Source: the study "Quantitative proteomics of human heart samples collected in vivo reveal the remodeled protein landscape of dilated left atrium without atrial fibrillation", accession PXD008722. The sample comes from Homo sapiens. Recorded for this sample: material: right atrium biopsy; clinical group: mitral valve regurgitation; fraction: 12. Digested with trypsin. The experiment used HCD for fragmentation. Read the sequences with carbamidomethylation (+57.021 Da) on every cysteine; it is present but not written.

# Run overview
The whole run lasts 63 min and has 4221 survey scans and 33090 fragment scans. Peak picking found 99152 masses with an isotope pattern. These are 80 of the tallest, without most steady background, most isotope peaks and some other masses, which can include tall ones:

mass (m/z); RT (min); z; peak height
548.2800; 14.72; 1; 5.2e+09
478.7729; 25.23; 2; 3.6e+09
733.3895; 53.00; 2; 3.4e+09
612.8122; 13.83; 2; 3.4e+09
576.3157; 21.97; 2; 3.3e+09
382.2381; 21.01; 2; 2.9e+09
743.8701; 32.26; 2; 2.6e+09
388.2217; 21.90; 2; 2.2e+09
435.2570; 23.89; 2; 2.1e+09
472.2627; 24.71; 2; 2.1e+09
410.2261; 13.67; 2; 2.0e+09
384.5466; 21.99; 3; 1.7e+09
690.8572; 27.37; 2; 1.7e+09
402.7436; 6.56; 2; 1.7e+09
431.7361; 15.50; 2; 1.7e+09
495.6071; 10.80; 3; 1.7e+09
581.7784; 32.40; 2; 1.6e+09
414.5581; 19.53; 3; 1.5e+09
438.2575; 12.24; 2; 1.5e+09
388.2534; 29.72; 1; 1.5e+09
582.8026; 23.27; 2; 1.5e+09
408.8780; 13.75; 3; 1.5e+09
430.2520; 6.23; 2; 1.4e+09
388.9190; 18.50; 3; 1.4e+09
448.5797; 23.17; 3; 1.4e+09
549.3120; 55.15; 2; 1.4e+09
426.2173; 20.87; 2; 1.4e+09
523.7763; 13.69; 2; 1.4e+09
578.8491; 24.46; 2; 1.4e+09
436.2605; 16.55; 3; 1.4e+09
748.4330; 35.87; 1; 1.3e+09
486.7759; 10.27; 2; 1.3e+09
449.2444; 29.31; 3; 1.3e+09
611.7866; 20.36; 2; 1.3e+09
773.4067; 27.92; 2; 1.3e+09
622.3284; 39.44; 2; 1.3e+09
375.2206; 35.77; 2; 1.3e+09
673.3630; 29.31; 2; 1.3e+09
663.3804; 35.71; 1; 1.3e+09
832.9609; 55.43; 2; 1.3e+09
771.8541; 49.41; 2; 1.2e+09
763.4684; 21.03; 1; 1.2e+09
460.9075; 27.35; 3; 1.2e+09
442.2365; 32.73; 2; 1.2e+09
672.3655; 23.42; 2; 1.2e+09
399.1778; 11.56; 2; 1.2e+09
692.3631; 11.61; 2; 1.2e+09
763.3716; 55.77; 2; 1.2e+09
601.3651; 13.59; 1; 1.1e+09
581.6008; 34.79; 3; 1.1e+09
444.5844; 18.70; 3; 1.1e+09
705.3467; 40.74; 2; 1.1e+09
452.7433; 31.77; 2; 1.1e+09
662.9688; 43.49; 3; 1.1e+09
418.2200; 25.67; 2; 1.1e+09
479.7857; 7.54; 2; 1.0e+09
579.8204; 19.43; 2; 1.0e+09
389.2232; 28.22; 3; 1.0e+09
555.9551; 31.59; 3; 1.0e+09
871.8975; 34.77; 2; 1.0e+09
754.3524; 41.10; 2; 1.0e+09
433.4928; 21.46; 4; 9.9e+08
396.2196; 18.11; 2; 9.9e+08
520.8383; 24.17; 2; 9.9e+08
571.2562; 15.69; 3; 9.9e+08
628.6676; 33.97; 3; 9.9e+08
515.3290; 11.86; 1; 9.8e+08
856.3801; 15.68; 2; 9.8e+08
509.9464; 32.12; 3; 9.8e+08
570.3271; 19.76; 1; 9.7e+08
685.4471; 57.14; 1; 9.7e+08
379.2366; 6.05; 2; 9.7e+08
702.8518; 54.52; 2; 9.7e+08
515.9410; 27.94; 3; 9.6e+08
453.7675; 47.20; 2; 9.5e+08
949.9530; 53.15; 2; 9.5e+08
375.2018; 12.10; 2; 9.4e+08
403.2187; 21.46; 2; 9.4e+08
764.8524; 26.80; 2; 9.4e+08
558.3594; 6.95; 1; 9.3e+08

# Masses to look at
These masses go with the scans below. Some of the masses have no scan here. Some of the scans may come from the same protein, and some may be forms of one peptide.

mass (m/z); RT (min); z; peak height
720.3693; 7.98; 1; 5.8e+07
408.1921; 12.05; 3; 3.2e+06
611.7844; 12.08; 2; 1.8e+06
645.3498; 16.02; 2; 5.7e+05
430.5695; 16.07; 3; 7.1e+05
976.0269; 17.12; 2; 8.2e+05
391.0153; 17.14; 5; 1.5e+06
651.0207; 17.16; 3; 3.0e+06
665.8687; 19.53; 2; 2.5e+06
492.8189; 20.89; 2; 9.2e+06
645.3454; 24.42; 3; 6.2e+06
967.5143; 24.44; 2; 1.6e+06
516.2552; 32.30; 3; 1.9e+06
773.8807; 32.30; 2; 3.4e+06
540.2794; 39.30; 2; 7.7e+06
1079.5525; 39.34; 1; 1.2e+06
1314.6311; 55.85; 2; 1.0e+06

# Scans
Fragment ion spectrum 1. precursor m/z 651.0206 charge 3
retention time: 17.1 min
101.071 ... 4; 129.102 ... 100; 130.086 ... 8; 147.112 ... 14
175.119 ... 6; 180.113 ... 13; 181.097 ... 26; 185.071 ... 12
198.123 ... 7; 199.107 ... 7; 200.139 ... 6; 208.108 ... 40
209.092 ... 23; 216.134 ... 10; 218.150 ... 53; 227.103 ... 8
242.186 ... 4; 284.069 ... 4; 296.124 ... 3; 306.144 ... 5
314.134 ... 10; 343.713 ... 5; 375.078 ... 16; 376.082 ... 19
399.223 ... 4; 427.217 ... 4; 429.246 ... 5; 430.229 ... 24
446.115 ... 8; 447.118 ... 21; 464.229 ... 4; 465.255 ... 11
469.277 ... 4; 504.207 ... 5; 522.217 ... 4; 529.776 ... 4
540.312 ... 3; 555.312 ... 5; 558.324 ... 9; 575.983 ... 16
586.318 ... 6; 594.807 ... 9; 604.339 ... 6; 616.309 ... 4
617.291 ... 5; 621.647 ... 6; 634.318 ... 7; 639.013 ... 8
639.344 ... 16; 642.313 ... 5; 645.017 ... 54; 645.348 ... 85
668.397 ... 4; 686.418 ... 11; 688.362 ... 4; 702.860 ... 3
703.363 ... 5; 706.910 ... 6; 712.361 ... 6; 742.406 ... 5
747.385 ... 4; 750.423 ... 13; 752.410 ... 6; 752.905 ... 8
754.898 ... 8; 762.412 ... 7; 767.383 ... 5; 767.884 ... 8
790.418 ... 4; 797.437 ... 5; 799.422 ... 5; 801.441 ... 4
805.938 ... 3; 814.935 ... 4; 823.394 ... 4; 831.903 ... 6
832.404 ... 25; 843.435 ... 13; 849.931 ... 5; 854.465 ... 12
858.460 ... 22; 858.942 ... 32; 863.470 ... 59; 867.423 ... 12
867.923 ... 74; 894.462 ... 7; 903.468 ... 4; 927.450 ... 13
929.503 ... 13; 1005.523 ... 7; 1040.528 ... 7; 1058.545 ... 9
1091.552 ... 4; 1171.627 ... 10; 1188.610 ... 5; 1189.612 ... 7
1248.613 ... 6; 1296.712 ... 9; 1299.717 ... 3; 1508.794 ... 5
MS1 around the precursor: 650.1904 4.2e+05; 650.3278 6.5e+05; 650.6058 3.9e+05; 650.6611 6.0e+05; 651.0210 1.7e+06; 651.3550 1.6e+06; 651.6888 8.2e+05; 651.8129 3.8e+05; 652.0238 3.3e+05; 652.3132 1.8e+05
Possible sequences:
1. QPPESLKLEAGDKKPDAK	firm, 99%
From: NADH dehydrogenase [ubiquinone] iron-sulfur protein 3, mitochondrial (NDUFS3, O75489)
Peak assignments: a1 (101.071), y1-H2O (129.102), y1-NH3 (130.086), y1 (147.112), a2 (198.123), PE-CO internal (199.107), y2-H2O (200.139), b2-H2O (208.108), b2-NH3 (209.092), y2 (218.150), PE internal (227.103), LK internal (242.186), PES-H2O internal (296.124), b3-NH3 (306.144), PES internal (314.134), y6 2+ (343.713), PESL internal (427.217), GDKK internal (429.246), y4 (430.229), y9 2+ (465.255), DKKP internal (469.277), b5-NH3 (522.217), y10 2+ (529.776), y5-H2O (540.312), PESLK internal (555.312), y5 (558.324), y16 3+ (575.983), y11 2+ (586.318), b6-H2O (634.318), prec-H2O 3+ (645.017), prec-NH3 3+ (645.348), PESLKL internal (668.397), y6 (686.418), b13-H2O 2+ (688.362), y13 2+ (706.910), y14 2+ (750.423), b14-H2O 2+ (752.410), b14-NH3 2+ (752.905), b7-H2O (762.412), y7 (801.441), y15-H2O 2+ (805.938), y16-H2O 2+ (854.465), y8 (858.460), b16-NH3 2+ (858.942), y16 2+ (863.470), b17-NH3 2+ (894.462), y9 (929.503), b9-NH3 (1005.523), y10-H2O (1040.528), y10 (1058.545), y11 (1171.627), b12-NH3 (1248.613), y12 (1299.717)

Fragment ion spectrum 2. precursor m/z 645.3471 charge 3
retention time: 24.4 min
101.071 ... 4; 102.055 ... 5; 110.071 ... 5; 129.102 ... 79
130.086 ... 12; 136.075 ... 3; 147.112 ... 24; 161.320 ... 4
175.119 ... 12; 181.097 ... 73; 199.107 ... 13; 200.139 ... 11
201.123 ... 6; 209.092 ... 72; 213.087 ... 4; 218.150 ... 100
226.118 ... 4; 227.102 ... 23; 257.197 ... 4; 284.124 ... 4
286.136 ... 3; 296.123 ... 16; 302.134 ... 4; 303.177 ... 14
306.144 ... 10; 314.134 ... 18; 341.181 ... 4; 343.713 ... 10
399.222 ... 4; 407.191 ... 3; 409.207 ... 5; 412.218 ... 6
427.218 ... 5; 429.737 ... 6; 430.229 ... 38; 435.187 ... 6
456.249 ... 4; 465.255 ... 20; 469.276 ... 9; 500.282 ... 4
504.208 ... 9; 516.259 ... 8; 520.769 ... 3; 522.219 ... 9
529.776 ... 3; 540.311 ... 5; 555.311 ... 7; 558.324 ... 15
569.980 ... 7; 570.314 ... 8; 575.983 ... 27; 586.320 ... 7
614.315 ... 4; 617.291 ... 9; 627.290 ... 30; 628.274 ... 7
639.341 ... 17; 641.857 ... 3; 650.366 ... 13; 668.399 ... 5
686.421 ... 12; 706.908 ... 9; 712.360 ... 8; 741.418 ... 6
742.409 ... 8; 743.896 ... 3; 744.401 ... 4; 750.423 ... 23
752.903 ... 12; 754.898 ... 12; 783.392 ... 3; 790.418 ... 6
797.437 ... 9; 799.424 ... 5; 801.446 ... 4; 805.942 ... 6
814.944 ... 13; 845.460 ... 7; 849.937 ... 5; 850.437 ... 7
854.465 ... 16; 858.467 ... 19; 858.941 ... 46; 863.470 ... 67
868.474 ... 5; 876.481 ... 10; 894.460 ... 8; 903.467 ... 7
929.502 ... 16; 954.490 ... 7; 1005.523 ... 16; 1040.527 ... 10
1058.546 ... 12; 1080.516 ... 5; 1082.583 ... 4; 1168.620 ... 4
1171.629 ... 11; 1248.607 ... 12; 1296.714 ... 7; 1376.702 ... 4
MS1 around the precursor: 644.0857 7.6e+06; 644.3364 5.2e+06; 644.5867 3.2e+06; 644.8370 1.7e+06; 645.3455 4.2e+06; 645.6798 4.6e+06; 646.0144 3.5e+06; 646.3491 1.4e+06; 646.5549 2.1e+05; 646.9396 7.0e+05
Relative to scan 1, this peptide measures about 17.02 Da lighter. The peaks in common include that scan's y10, y10 2+, y11, y11 2+, y13 2+, y14 2+, y16 2+ and y16 3+.
Possible sequences:
1. [Gln->pyro-Glu]-QPPESLKLEAGDKKPDAK	firm, 99%
From: NADH dehydrogenase [ubiquinone] iron-sulfur protein 3, mitochondrial (NDUFS3, O75489)
Peak assignments: imm Q (101.071), imm E (102.055), y1-H2O (129.102), y1-NH3 (130.086), y1 (147.112), a2 (181.097), PE-CO internal (199.107), y2-H2O (200.139), y2-NH3 (201.123), b2 (209.092), PD internal (213.087), y2 (218.150), PE internal (227.102), KK internal (257.197), PDA internal (284.124), PES-H2O internal (296.123), b3 (306.144), PES internal (314.134), KPD internal (341.181), y6 2+ (343.713), a4 (407.191), y4-H2O (412.218), PESL internal (427.218), y8 2+ (429.737), y4 (430.229), b4 (435.187), y9-H2O 2+ (456.249), y9 2+ (465.255), DKKP internal (469.276), b5-H2O (504.208), y10-H2O 2+ (520.769), b5 (522.219), y10 2+ (529.776), y5-H2O (540.311), PESLK internal (555.311), y5 (558.324), y16 3+ (575.983), y11 2+ (586.320), b6-H2O (617.291), prec-H2O 3+ (639.341), y12-NH3 2+ (641.857), y12 2+ (650.366), PESLKL internal (668.399), y6 (686.421), y13 2+ (706.908), y14-H2O 2+ (741.418), b14-H2O 2+ (743.896), b14-H2O 2+ M+1 (744.401), y14 2+ (750.423), b14 2+ (752.903), y7 (801.446), y15-H2O 2+ (805.942), y15 2+ (814.944), b16-H2O 2+ (849.937), b16-NH3 2+ (850.437), y16-H2O 2+ (854.465), y8 (858.467), b16 2+ (858.941), y16 2+ (863.470), b8 (876.481), b17 2+ (894.460), y9 (929.502), b9 (1005.523), y10-H2O (1040.527), y10 (1058.546), y11 (1171.629), b12 (1248.607), b13 (1376.702)

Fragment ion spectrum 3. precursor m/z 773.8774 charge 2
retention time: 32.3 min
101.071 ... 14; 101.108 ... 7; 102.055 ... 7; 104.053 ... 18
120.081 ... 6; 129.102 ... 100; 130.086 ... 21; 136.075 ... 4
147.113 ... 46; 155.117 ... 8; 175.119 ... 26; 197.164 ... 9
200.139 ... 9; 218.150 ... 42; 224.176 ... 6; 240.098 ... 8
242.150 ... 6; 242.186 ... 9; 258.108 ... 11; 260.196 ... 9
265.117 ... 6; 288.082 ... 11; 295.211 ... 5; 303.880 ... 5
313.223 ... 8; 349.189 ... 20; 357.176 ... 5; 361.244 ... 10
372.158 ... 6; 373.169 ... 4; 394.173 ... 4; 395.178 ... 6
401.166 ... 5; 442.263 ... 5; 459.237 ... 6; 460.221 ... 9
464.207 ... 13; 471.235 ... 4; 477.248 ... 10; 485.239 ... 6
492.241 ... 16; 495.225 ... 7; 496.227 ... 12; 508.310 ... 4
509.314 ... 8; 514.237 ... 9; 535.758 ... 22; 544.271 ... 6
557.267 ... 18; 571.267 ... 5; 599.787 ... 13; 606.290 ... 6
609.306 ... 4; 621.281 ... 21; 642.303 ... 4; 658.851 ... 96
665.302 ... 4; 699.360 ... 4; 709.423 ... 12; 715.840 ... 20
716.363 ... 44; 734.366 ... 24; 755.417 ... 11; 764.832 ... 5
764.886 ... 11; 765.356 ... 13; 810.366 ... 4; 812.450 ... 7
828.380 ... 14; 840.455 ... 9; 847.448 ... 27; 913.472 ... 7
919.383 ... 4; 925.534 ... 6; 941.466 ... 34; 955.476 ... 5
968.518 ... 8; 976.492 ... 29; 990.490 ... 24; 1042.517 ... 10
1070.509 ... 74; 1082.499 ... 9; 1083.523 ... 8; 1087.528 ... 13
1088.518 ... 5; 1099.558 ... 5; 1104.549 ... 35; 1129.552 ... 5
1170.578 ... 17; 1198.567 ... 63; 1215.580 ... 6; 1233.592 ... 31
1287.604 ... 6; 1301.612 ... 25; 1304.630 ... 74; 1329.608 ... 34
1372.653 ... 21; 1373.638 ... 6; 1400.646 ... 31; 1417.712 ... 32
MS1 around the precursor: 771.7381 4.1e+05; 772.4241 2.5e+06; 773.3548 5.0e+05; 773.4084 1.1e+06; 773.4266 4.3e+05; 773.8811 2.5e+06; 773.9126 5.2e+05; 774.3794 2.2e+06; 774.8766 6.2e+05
Possible sequences:
1. DN[Deamidated]GIRPSSLEQMAK	firm, 99%
From: Trifunctional enzyme subunit beta, mitochondrial (HADHB, P55084)
Peak assignments: imm Q (101.071), imm K (101.108), imm E (102.055), imm M (104.053), y1-H2O (129.102), y1-NH3 (130.086), y1 (147.113), y2-H2O (200.139), y2 (218.150), EQ-H2O internal (240.098), EQ internal (258.108), b3 (288.082), y3 (349.189), a4 (373.169), b4 (401.166), y4-H2O (459.237), y4-NH3 (460.221), b9 2+ (471.235), y4 (477.248), b10 2+ (535.758), b5 (557.267), b11 2+ (599.787), y5 (606.290), y12 2+ (658.851), b12 2+ (665.302), y13 2+ (716.363), b8-H2O (810.366), b8 (828.380), a9 (913.472), b9 (941.466), y9 (990.490), a10 (1042.517), b10 (1070.509), a11 (1170.578), b11 (1198.567), a12 (1301.612), b12 (1329.608), a13 (1372.653), b13 (1400.646)

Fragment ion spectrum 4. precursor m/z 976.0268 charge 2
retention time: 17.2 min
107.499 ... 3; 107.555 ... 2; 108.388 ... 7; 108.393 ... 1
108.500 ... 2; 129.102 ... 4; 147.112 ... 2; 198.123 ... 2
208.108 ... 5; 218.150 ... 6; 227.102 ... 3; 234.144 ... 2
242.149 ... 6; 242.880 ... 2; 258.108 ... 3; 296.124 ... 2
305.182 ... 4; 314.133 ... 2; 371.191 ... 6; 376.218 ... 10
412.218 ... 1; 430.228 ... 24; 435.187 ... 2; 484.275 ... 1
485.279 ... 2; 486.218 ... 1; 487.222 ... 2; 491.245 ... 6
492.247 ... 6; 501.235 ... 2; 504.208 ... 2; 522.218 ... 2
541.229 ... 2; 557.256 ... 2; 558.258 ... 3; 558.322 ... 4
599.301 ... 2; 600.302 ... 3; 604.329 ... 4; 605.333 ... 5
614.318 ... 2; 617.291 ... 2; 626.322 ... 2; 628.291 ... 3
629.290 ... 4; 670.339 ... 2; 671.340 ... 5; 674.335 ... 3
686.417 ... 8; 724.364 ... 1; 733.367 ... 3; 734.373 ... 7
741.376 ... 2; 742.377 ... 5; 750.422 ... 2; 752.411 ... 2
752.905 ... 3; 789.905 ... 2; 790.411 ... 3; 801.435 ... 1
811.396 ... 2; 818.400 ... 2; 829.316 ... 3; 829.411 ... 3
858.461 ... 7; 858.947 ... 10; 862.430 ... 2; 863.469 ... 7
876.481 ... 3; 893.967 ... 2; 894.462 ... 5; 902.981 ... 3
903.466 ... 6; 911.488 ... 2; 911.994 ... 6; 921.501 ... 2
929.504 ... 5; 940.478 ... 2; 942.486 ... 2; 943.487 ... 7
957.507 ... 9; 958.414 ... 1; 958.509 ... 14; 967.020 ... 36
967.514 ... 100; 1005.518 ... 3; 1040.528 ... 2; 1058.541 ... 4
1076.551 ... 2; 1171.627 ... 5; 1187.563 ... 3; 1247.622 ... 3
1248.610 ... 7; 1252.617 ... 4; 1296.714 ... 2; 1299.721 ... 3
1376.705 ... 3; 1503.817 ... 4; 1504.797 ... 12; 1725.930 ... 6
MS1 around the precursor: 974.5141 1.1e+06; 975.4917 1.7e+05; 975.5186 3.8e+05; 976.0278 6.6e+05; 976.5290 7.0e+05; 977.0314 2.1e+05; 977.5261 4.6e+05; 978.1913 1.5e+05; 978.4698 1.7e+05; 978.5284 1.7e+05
Same neutral mass as scan 1, at another charge and at about the same time. Shared peaks include that scan's y7, y8, y9, y10, y11, y12, y14 2+ and y16 2+.
Possible sequences:
1. QPPESLKLEAGDKKPDAK	firm, 99%
From: NADH dehydrogenase [ubiquinone] iron-sulfur protein 3, mitochondrial (NDUFS3, O75489)
Peak assignments: y1-H2O (129.102), y1 (147.112), a2 (198.123), b2-H2O (208.108), y2 (218.150), PE internal (227.102), EAG internal (258.108), PES-H2O internal (296.124), PES internal (314.133), LEAG internal (371.191), y4-H2O (412.218), y4 (430.228), b4-NH3 (435.187), b5-NH3 (522.218), y5 (558.322), y6 (686.417), y14 2+ (750.422), b14-H2O 2+ (752.411), b14-NH3 2+ (752.905), y7 (801.435), y8 (858.461), b16-NH3 2+ (858.947), y16 2+ (863.469), b8-NH3 (876.481), b17-H2O 2+ (893.967), b17-NH3 2+ (894.462), y9-H2O (911.488), y17 2+ (911.994), y9 (929.504), prec-H2O 2+ (967.020), prec-NH3 2+ (967.514), b9-NH3 (1005.518), y10-H2O (1040.528), y10 (1058.541), b10-NH3 (1076.551), y11 (1171.627), b12-H2O (1247.622), b12-NH3 (1248.610), y12 (1299.721), b13-NH3 (1376.705), b14-H2O (1503.817), b14-NH3 (1504.797), y16 (1725.930)

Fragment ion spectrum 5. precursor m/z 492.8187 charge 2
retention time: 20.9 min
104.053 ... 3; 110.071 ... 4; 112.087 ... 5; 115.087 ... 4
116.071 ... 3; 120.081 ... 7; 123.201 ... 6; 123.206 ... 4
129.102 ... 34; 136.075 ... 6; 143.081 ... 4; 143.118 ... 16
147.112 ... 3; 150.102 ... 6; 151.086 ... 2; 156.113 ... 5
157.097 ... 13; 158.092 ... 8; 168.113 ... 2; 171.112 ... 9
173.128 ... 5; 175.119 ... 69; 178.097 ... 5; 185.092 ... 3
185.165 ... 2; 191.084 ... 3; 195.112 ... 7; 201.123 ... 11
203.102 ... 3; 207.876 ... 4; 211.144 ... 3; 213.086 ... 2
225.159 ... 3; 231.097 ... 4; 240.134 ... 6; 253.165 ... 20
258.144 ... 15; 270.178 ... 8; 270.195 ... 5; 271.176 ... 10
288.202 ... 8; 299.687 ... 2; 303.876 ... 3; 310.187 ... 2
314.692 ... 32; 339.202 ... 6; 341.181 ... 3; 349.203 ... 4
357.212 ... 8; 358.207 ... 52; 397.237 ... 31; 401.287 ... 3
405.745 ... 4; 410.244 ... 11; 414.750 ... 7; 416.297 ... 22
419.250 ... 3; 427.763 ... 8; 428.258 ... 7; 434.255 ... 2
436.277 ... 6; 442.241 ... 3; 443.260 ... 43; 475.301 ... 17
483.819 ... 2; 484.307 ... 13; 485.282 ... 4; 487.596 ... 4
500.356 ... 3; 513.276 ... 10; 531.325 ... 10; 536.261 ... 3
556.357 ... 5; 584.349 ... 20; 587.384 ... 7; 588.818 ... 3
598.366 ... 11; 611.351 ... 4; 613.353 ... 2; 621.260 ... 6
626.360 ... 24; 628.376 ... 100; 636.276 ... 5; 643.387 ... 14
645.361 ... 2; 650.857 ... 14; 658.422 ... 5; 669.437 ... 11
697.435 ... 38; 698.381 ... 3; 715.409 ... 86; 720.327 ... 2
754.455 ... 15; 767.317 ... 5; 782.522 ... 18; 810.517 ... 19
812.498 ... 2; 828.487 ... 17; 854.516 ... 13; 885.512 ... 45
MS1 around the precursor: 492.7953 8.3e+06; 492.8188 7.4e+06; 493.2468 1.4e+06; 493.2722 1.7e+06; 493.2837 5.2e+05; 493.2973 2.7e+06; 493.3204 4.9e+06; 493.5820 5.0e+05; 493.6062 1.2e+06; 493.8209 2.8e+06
Possible sequences:
1. LRGASVIIR	firm, 99%
From: Haloacid dehalogenase-like hydrolase domain-containing protein 2 (HDHD2, Q9H0R4)
Peak assignments: imm R-NH3 (112.087), y1-NH3 (158.092), y1 (175.119), ASV-H2O internal (240.134), b2-NH3 (253.165), ASV internal (258.144), b2 (270.195), y2-NH3 (271.176), y2 (288.202), b3-NH3 (310.187), y3 (401.287), y8-NH3 2+ (427.763), y8 2+ (436.277), prec-NH3 2+ (484.307), b5 (485.282), y4 (500.356), a6 (556.357), b6 (584.349), y5 (587.384), y6 (658.422), a7 (669.437), b7 (697.435), a8 (782.522), b8 (810.517), y8-NH3 (854.516)
Likely co-fragmented peptide: VGISPDKLR/2 at m/z 492.80, with b2 (157.097), b4 (357.212), y3 (416.297), y4 (531.325), y5 (628.376), y6 (715.409), y7 (828.487), y8 (885.512)

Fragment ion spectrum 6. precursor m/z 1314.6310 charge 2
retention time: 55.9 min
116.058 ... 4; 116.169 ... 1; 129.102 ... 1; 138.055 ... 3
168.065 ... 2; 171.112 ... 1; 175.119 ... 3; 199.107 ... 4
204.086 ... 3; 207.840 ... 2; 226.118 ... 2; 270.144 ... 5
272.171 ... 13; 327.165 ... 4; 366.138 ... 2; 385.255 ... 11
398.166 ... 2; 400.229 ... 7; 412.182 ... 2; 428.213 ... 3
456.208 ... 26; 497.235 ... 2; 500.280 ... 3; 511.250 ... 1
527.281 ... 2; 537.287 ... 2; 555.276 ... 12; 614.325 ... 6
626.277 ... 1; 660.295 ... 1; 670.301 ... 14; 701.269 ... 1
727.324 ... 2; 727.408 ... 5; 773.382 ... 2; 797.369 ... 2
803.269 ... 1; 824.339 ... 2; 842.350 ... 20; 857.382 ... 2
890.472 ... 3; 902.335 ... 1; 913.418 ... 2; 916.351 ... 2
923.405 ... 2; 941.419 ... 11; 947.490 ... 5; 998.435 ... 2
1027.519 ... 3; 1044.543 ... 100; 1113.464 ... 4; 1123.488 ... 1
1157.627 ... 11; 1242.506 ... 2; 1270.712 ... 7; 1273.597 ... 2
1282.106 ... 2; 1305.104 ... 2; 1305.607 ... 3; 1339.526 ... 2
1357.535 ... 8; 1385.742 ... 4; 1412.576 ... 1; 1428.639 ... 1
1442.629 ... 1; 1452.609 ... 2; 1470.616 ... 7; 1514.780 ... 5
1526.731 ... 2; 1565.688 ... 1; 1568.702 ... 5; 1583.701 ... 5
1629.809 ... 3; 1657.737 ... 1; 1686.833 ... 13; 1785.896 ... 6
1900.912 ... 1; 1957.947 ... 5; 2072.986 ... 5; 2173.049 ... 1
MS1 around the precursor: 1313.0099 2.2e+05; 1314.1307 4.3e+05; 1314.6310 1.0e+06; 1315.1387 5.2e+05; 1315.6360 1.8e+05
Possible sequences: no confident match

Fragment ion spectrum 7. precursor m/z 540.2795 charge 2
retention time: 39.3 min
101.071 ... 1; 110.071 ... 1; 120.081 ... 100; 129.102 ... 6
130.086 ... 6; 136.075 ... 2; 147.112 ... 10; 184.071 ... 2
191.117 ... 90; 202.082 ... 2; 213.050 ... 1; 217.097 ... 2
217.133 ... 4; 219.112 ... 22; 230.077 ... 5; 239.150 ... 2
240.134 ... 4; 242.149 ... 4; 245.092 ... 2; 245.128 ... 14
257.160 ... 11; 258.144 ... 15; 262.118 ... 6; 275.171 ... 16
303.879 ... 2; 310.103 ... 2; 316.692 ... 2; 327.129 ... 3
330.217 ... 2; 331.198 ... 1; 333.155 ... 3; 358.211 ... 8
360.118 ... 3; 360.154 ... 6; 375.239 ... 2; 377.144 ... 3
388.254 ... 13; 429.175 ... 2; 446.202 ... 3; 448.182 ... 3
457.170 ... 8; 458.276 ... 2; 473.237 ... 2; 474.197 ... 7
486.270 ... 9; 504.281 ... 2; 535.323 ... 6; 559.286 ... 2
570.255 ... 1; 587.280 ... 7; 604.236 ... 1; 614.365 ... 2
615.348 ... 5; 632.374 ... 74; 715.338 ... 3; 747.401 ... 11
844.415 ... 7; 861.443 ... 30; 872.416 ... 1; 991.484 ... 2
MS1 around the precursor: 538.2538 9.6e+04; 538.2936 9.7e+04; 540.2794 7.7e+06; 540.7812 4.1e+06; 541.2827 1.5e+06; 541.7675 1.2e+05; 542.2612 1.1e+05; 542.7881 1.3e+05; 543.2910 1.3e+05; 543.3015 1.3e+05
Possible sequences:
1. AFNDPFIQK	firm, 99%
From: Heat shock protein 105 kDa (HSPH1, Q92598)
Peak assignments: imm Q (101.071), imm F (120.081), y1-H2O (129.102), y1-NH3 (130.086), y1 (147.112), a2 (191.117), ND-CO internal (202.082), PF-CO internal (217.133), b2 (219.112), ND internal (230.077), IQ internal (242.149), PF internal (245.128), y2-H2O (257.160), y2-NH3 (258.144), FN internal (262.118), y2 (275.171), y5 2+ (316.692), NDP internal (327.129), b3 (333.155), PFI internal (358.211), DPF internal (360.154), FND internal (377.144), y3 (388.254), b4 (448.182), DPFI internal (473.237), FNDP internal (474.197), PFIQ internal (486.270), y4 (535.323), y5-NH3 (615.348), y5 (632.374), y6 (747.401), y7-NH3 (844.415), y7 (861.443), y8-NH3 (991.484)

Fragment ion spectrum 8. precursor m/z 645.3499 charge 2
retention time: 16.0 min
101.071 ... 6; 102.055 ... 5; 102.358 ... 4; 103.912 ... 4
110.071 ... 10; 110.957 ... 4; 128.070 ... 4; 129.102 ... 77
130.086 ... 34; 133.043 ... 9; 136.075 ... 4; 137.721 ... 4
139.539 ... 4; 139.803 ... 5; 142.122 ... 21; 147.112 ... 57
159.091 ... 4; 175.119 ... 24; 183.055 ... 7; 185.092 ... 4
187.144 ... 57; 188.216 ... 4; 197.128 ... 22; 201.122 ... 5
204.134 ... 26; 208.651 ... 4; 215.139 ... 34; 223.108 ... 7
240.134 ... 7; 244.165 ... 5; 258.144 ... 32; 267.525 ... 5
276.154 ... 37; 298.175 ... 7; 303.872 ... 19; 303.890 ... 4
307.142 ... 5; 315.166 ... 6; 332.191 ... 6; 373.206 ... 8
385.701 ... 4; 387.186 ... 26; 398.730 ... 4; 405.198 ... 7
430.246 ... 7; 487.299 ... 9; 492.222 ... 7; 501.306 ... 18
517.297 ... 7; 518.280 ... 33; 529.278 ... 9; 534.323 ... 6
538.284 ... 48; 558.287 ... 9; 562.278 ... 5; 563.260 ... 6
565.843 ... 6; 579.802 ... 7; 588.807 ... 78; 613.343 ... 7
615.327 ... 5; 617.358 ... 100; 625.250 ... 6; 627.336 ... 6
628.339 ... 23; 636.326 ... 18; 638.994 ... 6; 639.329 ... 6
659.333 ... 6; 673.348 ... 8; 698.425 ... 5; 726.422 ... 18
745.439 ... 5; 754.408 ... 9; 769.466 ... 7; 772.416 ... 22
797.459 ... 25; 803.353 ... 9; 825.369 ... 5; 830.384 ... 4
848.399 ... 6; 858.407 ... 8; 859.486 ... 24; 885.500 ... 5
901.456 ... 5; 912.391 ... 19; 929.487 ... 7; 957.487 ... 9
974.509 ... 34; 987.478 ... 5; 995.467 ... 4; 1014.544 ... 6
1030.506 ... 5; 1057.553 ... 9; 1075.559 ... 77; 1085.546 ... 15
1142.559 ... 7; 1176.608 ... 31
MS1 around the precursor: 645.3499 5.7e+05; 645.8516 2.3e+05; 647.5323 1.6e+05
Possible sequences:
1. ITTDNKVIEEK	firm, 99%
From: A-kinase anchor protein 9 (AKAP9, Q99996)
Peak assignments: imm E (102.055), y1-H2O (129.102), y1-NH3 (130.086), y1 (147.112), a2 (187.144), b2-H2O (197.128), b2 (215.139), y2-H2O (258.144), y2 (276.154), b3-H2O (298.175), y3-H2O (387.186), y3 (405.198), y7 2+ (430.246), y4 (518.280), y9-H2O 2+ (529.278), y9 2+ (538.284), y10-H2O 2+ (579.802), y10 2+ (588.807), b6 (673.348), y6 (745.439), b7-H2O (754.408), b7 (772.416), y7 (859.486), b8 (885.500), y8-NH3 (957.487), y8 (974.509), b9 (1014.544), y9-H2O (1057.553), y9 (1075.559), y10 (1176.608)

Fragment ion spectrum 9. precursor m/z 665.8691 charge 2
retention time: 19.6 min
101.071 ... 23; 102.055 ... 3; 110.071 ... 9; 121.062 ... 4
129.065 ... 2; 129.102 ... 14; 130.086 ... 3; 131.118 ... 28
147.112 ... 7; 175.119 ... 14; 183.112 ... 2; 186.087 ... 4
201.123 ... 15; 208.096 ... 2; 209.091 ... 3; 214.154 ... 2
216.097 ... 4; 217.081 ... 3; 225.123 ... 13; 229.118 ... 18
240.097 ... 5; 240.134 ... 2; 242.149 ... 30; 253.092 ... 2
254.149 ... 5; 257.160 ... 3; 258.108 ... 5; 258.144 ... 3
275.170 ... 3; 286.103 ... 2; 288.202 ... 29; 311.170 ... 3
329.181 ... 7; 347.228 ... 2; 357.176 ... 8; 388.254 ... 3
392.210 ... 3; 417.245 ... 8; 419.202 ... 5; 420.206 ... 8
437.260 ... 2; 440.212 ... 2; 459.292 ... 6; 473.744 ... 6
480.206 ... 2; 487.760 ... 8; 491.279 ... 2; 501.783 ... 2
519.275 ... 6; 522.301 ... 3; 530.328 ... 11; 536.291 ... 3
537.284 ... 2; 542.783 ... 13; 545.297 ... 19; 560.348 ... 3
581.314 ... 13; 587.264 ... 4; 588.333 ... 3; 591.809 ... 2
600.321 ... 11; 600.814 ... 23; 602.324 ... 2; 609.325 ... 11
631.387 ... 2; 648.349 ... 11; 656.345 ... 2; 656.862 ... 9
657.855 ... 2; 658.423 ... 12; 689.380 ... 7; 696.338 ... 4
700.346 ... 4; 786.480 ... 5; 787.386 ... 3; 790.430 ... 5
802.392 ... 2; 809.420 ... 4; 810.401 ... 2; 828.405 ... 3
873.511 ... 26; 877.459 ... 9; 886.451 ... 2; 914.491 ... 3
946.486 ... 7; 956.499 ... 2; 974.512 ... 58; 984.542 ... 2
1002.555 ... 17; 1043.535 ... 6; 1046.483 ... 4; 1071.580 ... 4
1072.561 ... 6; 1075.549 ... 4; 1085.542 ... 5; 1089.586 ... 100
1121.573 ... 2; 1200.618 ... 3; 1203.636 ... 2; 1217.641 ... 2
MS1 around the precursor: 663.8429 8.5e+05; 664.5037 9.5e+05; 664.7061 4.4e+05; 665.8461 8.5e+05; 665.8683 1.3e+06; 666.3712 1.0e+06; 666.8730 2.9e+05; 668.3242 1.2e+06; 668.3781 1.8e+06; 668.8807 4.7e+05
Possible sequences:
1. LQSESQKLEIR	firm, 99%
From: Conserved oligomeric Golgi complex subunit 6 (COG6, Q9Y2V7)
Peak assignments: imm Q (101.071), imm E (102.055), y1 (175.119), a2 (214.154), QS internal (216.097), SE internal (217.081), b2-NH3 (225.123), b2 (242.149), QK internal (257.160), y2 (288.202), b3-H2O (311.170), b3 (329.181), y3 (417.245), y7 2+ (437.260), b4-H2O (440.212), y8 2+ (501.783), y4 (530.328), y9-H2O 2+ (536.291), y9 2+ (545.297), y10-H2O 2+ (600.321), y10-NH3 2+ (600.814), y10 2+ (609.325), prec-H2O 2+ (656.862), y5 (658.423), y6 (786.480), y7 (873.511), b8 (914.491), y8-H2O (984.542), y8 (1002.555), b9 (1043.535), y9-H2O (1071.580), y9-NH3 (1072.561), y9 (1089.586), y10-NH3 (1200.618), y10 (1217.641)
Likely co-fragmented peptide: KKEEEELVSLK/2 at m/z 666.37, with y1 (147.112), y3 (347.228), b7 (886.451), y9 (1075.549), y10 (1203.636)

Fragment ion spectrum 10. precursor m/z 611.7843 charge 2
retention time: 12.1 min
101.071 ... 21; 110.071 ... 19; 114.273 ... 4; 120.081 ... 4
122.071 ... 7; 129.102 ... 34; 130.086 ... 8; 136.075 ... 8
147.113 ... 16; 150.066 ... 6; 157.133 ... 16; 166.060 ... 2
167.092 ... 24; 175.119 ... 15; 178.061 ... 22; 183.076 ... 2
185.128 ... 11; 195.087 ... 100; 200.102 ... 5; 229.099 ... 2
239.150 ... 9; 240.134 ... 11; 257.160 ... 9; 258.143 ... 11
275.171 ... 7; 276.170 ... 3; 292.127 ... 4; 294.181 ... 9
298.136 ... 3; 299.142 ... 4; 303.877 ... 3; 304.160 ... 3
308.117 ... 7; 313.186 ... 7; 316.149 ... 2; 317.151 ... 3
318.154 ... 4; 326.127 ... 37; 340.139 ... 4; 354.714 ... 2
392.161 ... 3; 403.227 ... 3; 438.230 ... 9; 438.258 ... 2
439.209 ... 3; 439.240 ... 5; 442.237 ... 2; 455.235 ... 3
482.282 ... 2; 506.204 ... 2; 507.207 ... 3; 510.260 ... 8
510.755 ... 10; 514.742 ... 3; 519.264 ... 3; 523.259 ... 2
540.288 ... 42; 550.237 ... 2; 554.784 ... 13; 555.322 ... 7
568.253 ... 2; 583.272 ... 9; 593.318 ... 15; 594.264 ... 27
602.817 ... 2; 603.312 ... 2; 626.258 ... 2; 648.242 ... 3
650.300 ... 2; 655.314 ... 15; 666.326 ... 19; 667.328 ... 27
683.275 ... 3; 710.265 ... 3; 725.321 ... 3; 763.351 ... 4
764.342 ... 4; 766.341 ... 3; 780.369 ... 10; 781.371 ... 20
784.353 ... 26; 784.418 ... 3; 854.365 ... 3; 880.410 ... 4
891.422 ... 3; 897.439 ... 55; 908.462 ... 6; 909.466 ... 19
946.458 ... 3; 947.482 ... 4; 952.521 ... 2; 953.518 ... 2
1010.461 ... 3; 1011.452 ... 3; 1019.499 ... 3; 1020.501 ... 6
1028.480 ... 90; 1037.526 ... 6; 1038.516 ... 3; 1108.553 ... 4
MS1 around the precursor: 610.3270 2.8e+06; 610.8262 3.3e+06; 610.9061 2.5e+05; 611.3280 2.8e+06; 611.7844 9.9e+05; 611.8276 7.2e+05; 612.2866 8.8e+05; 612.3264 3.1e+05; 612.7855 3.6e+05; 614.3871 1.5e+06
Possible sequences:
1. GHMLEN[Deamidated]HVER	firm, 99%
From: Inter-alpha-trypsin inhibitor heavy chain H1 (ITIH1, P19827)
Peak assignments: imm H (110.071), a2 (167.092), y1 (175.119), b2 (195.087), a3 (298.136), y2 (304.160), b3-H2O (308.117), b3 (326.127), y3 (403.227), b4 (439.209), y8 2+ (514.742), y4-NH3 (523.259), y4 (540.288), b5-H2O (550.237), b5 (568.253), y9 2+ (583.272), y5 (655.314), b6 (683.275), y6-H2O (766.341), y6 (784.353), y7-NH3 (880.410), y7 (897.439), y8-H2O (1010.461), y8-NH3 (1011.452), y8 (1028.480)

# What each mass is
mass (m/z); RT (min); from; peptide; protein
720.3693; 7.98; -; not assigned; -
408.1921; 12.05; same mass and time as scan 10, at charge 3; GHMLEN[Deamidated]HVER; ITIH1
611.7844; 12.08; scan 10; GHMLEN[Deamidated]HVER; ITIH1
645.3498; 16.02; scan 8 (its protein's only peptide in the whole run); ITTDNKVIEEK; AKAP9 (rests on one peptide)
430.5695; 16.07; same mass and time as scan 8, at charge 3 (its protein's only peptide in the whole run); ITTDNKVIEEK; AKAP9 (rests on one peptide)
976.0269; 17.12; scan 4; QPPESLKLEAGDKKPDAK; NDUFS3
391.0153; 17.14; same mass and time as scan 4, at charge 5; QPPESLKLEAGDKKPDAK; NDUFS3
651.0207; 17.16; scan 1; QPPESLKLEAGDKKPDAK; NDUFS3
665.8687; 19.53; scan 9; LQSESQKLEIR; COG6
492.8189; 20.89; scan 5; LRGASVIIR; HDHD2
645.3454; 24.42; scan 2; [Gln->pyro-Glu]-QPPESLKLEAGDKKPDAK; NDUFS3
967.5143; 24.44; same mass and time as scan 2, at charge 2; [Gln->pyro-Glu]-QPPESLKLEAGDKKPDAK; NDUFS3
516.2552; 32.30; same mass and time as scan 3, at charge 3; DN[Deamidated]GIRPSSLEQMAK; HADHB
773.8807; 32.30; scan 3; DN[Deamidated]GIRPSSLEQMAK; HADHB
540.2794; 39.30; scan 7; AFNDPFIQK; HSPH1
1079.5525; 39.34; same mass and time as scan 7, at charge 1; AFNDPFIQK; HSPH1
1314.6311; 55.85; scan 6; not assigned; -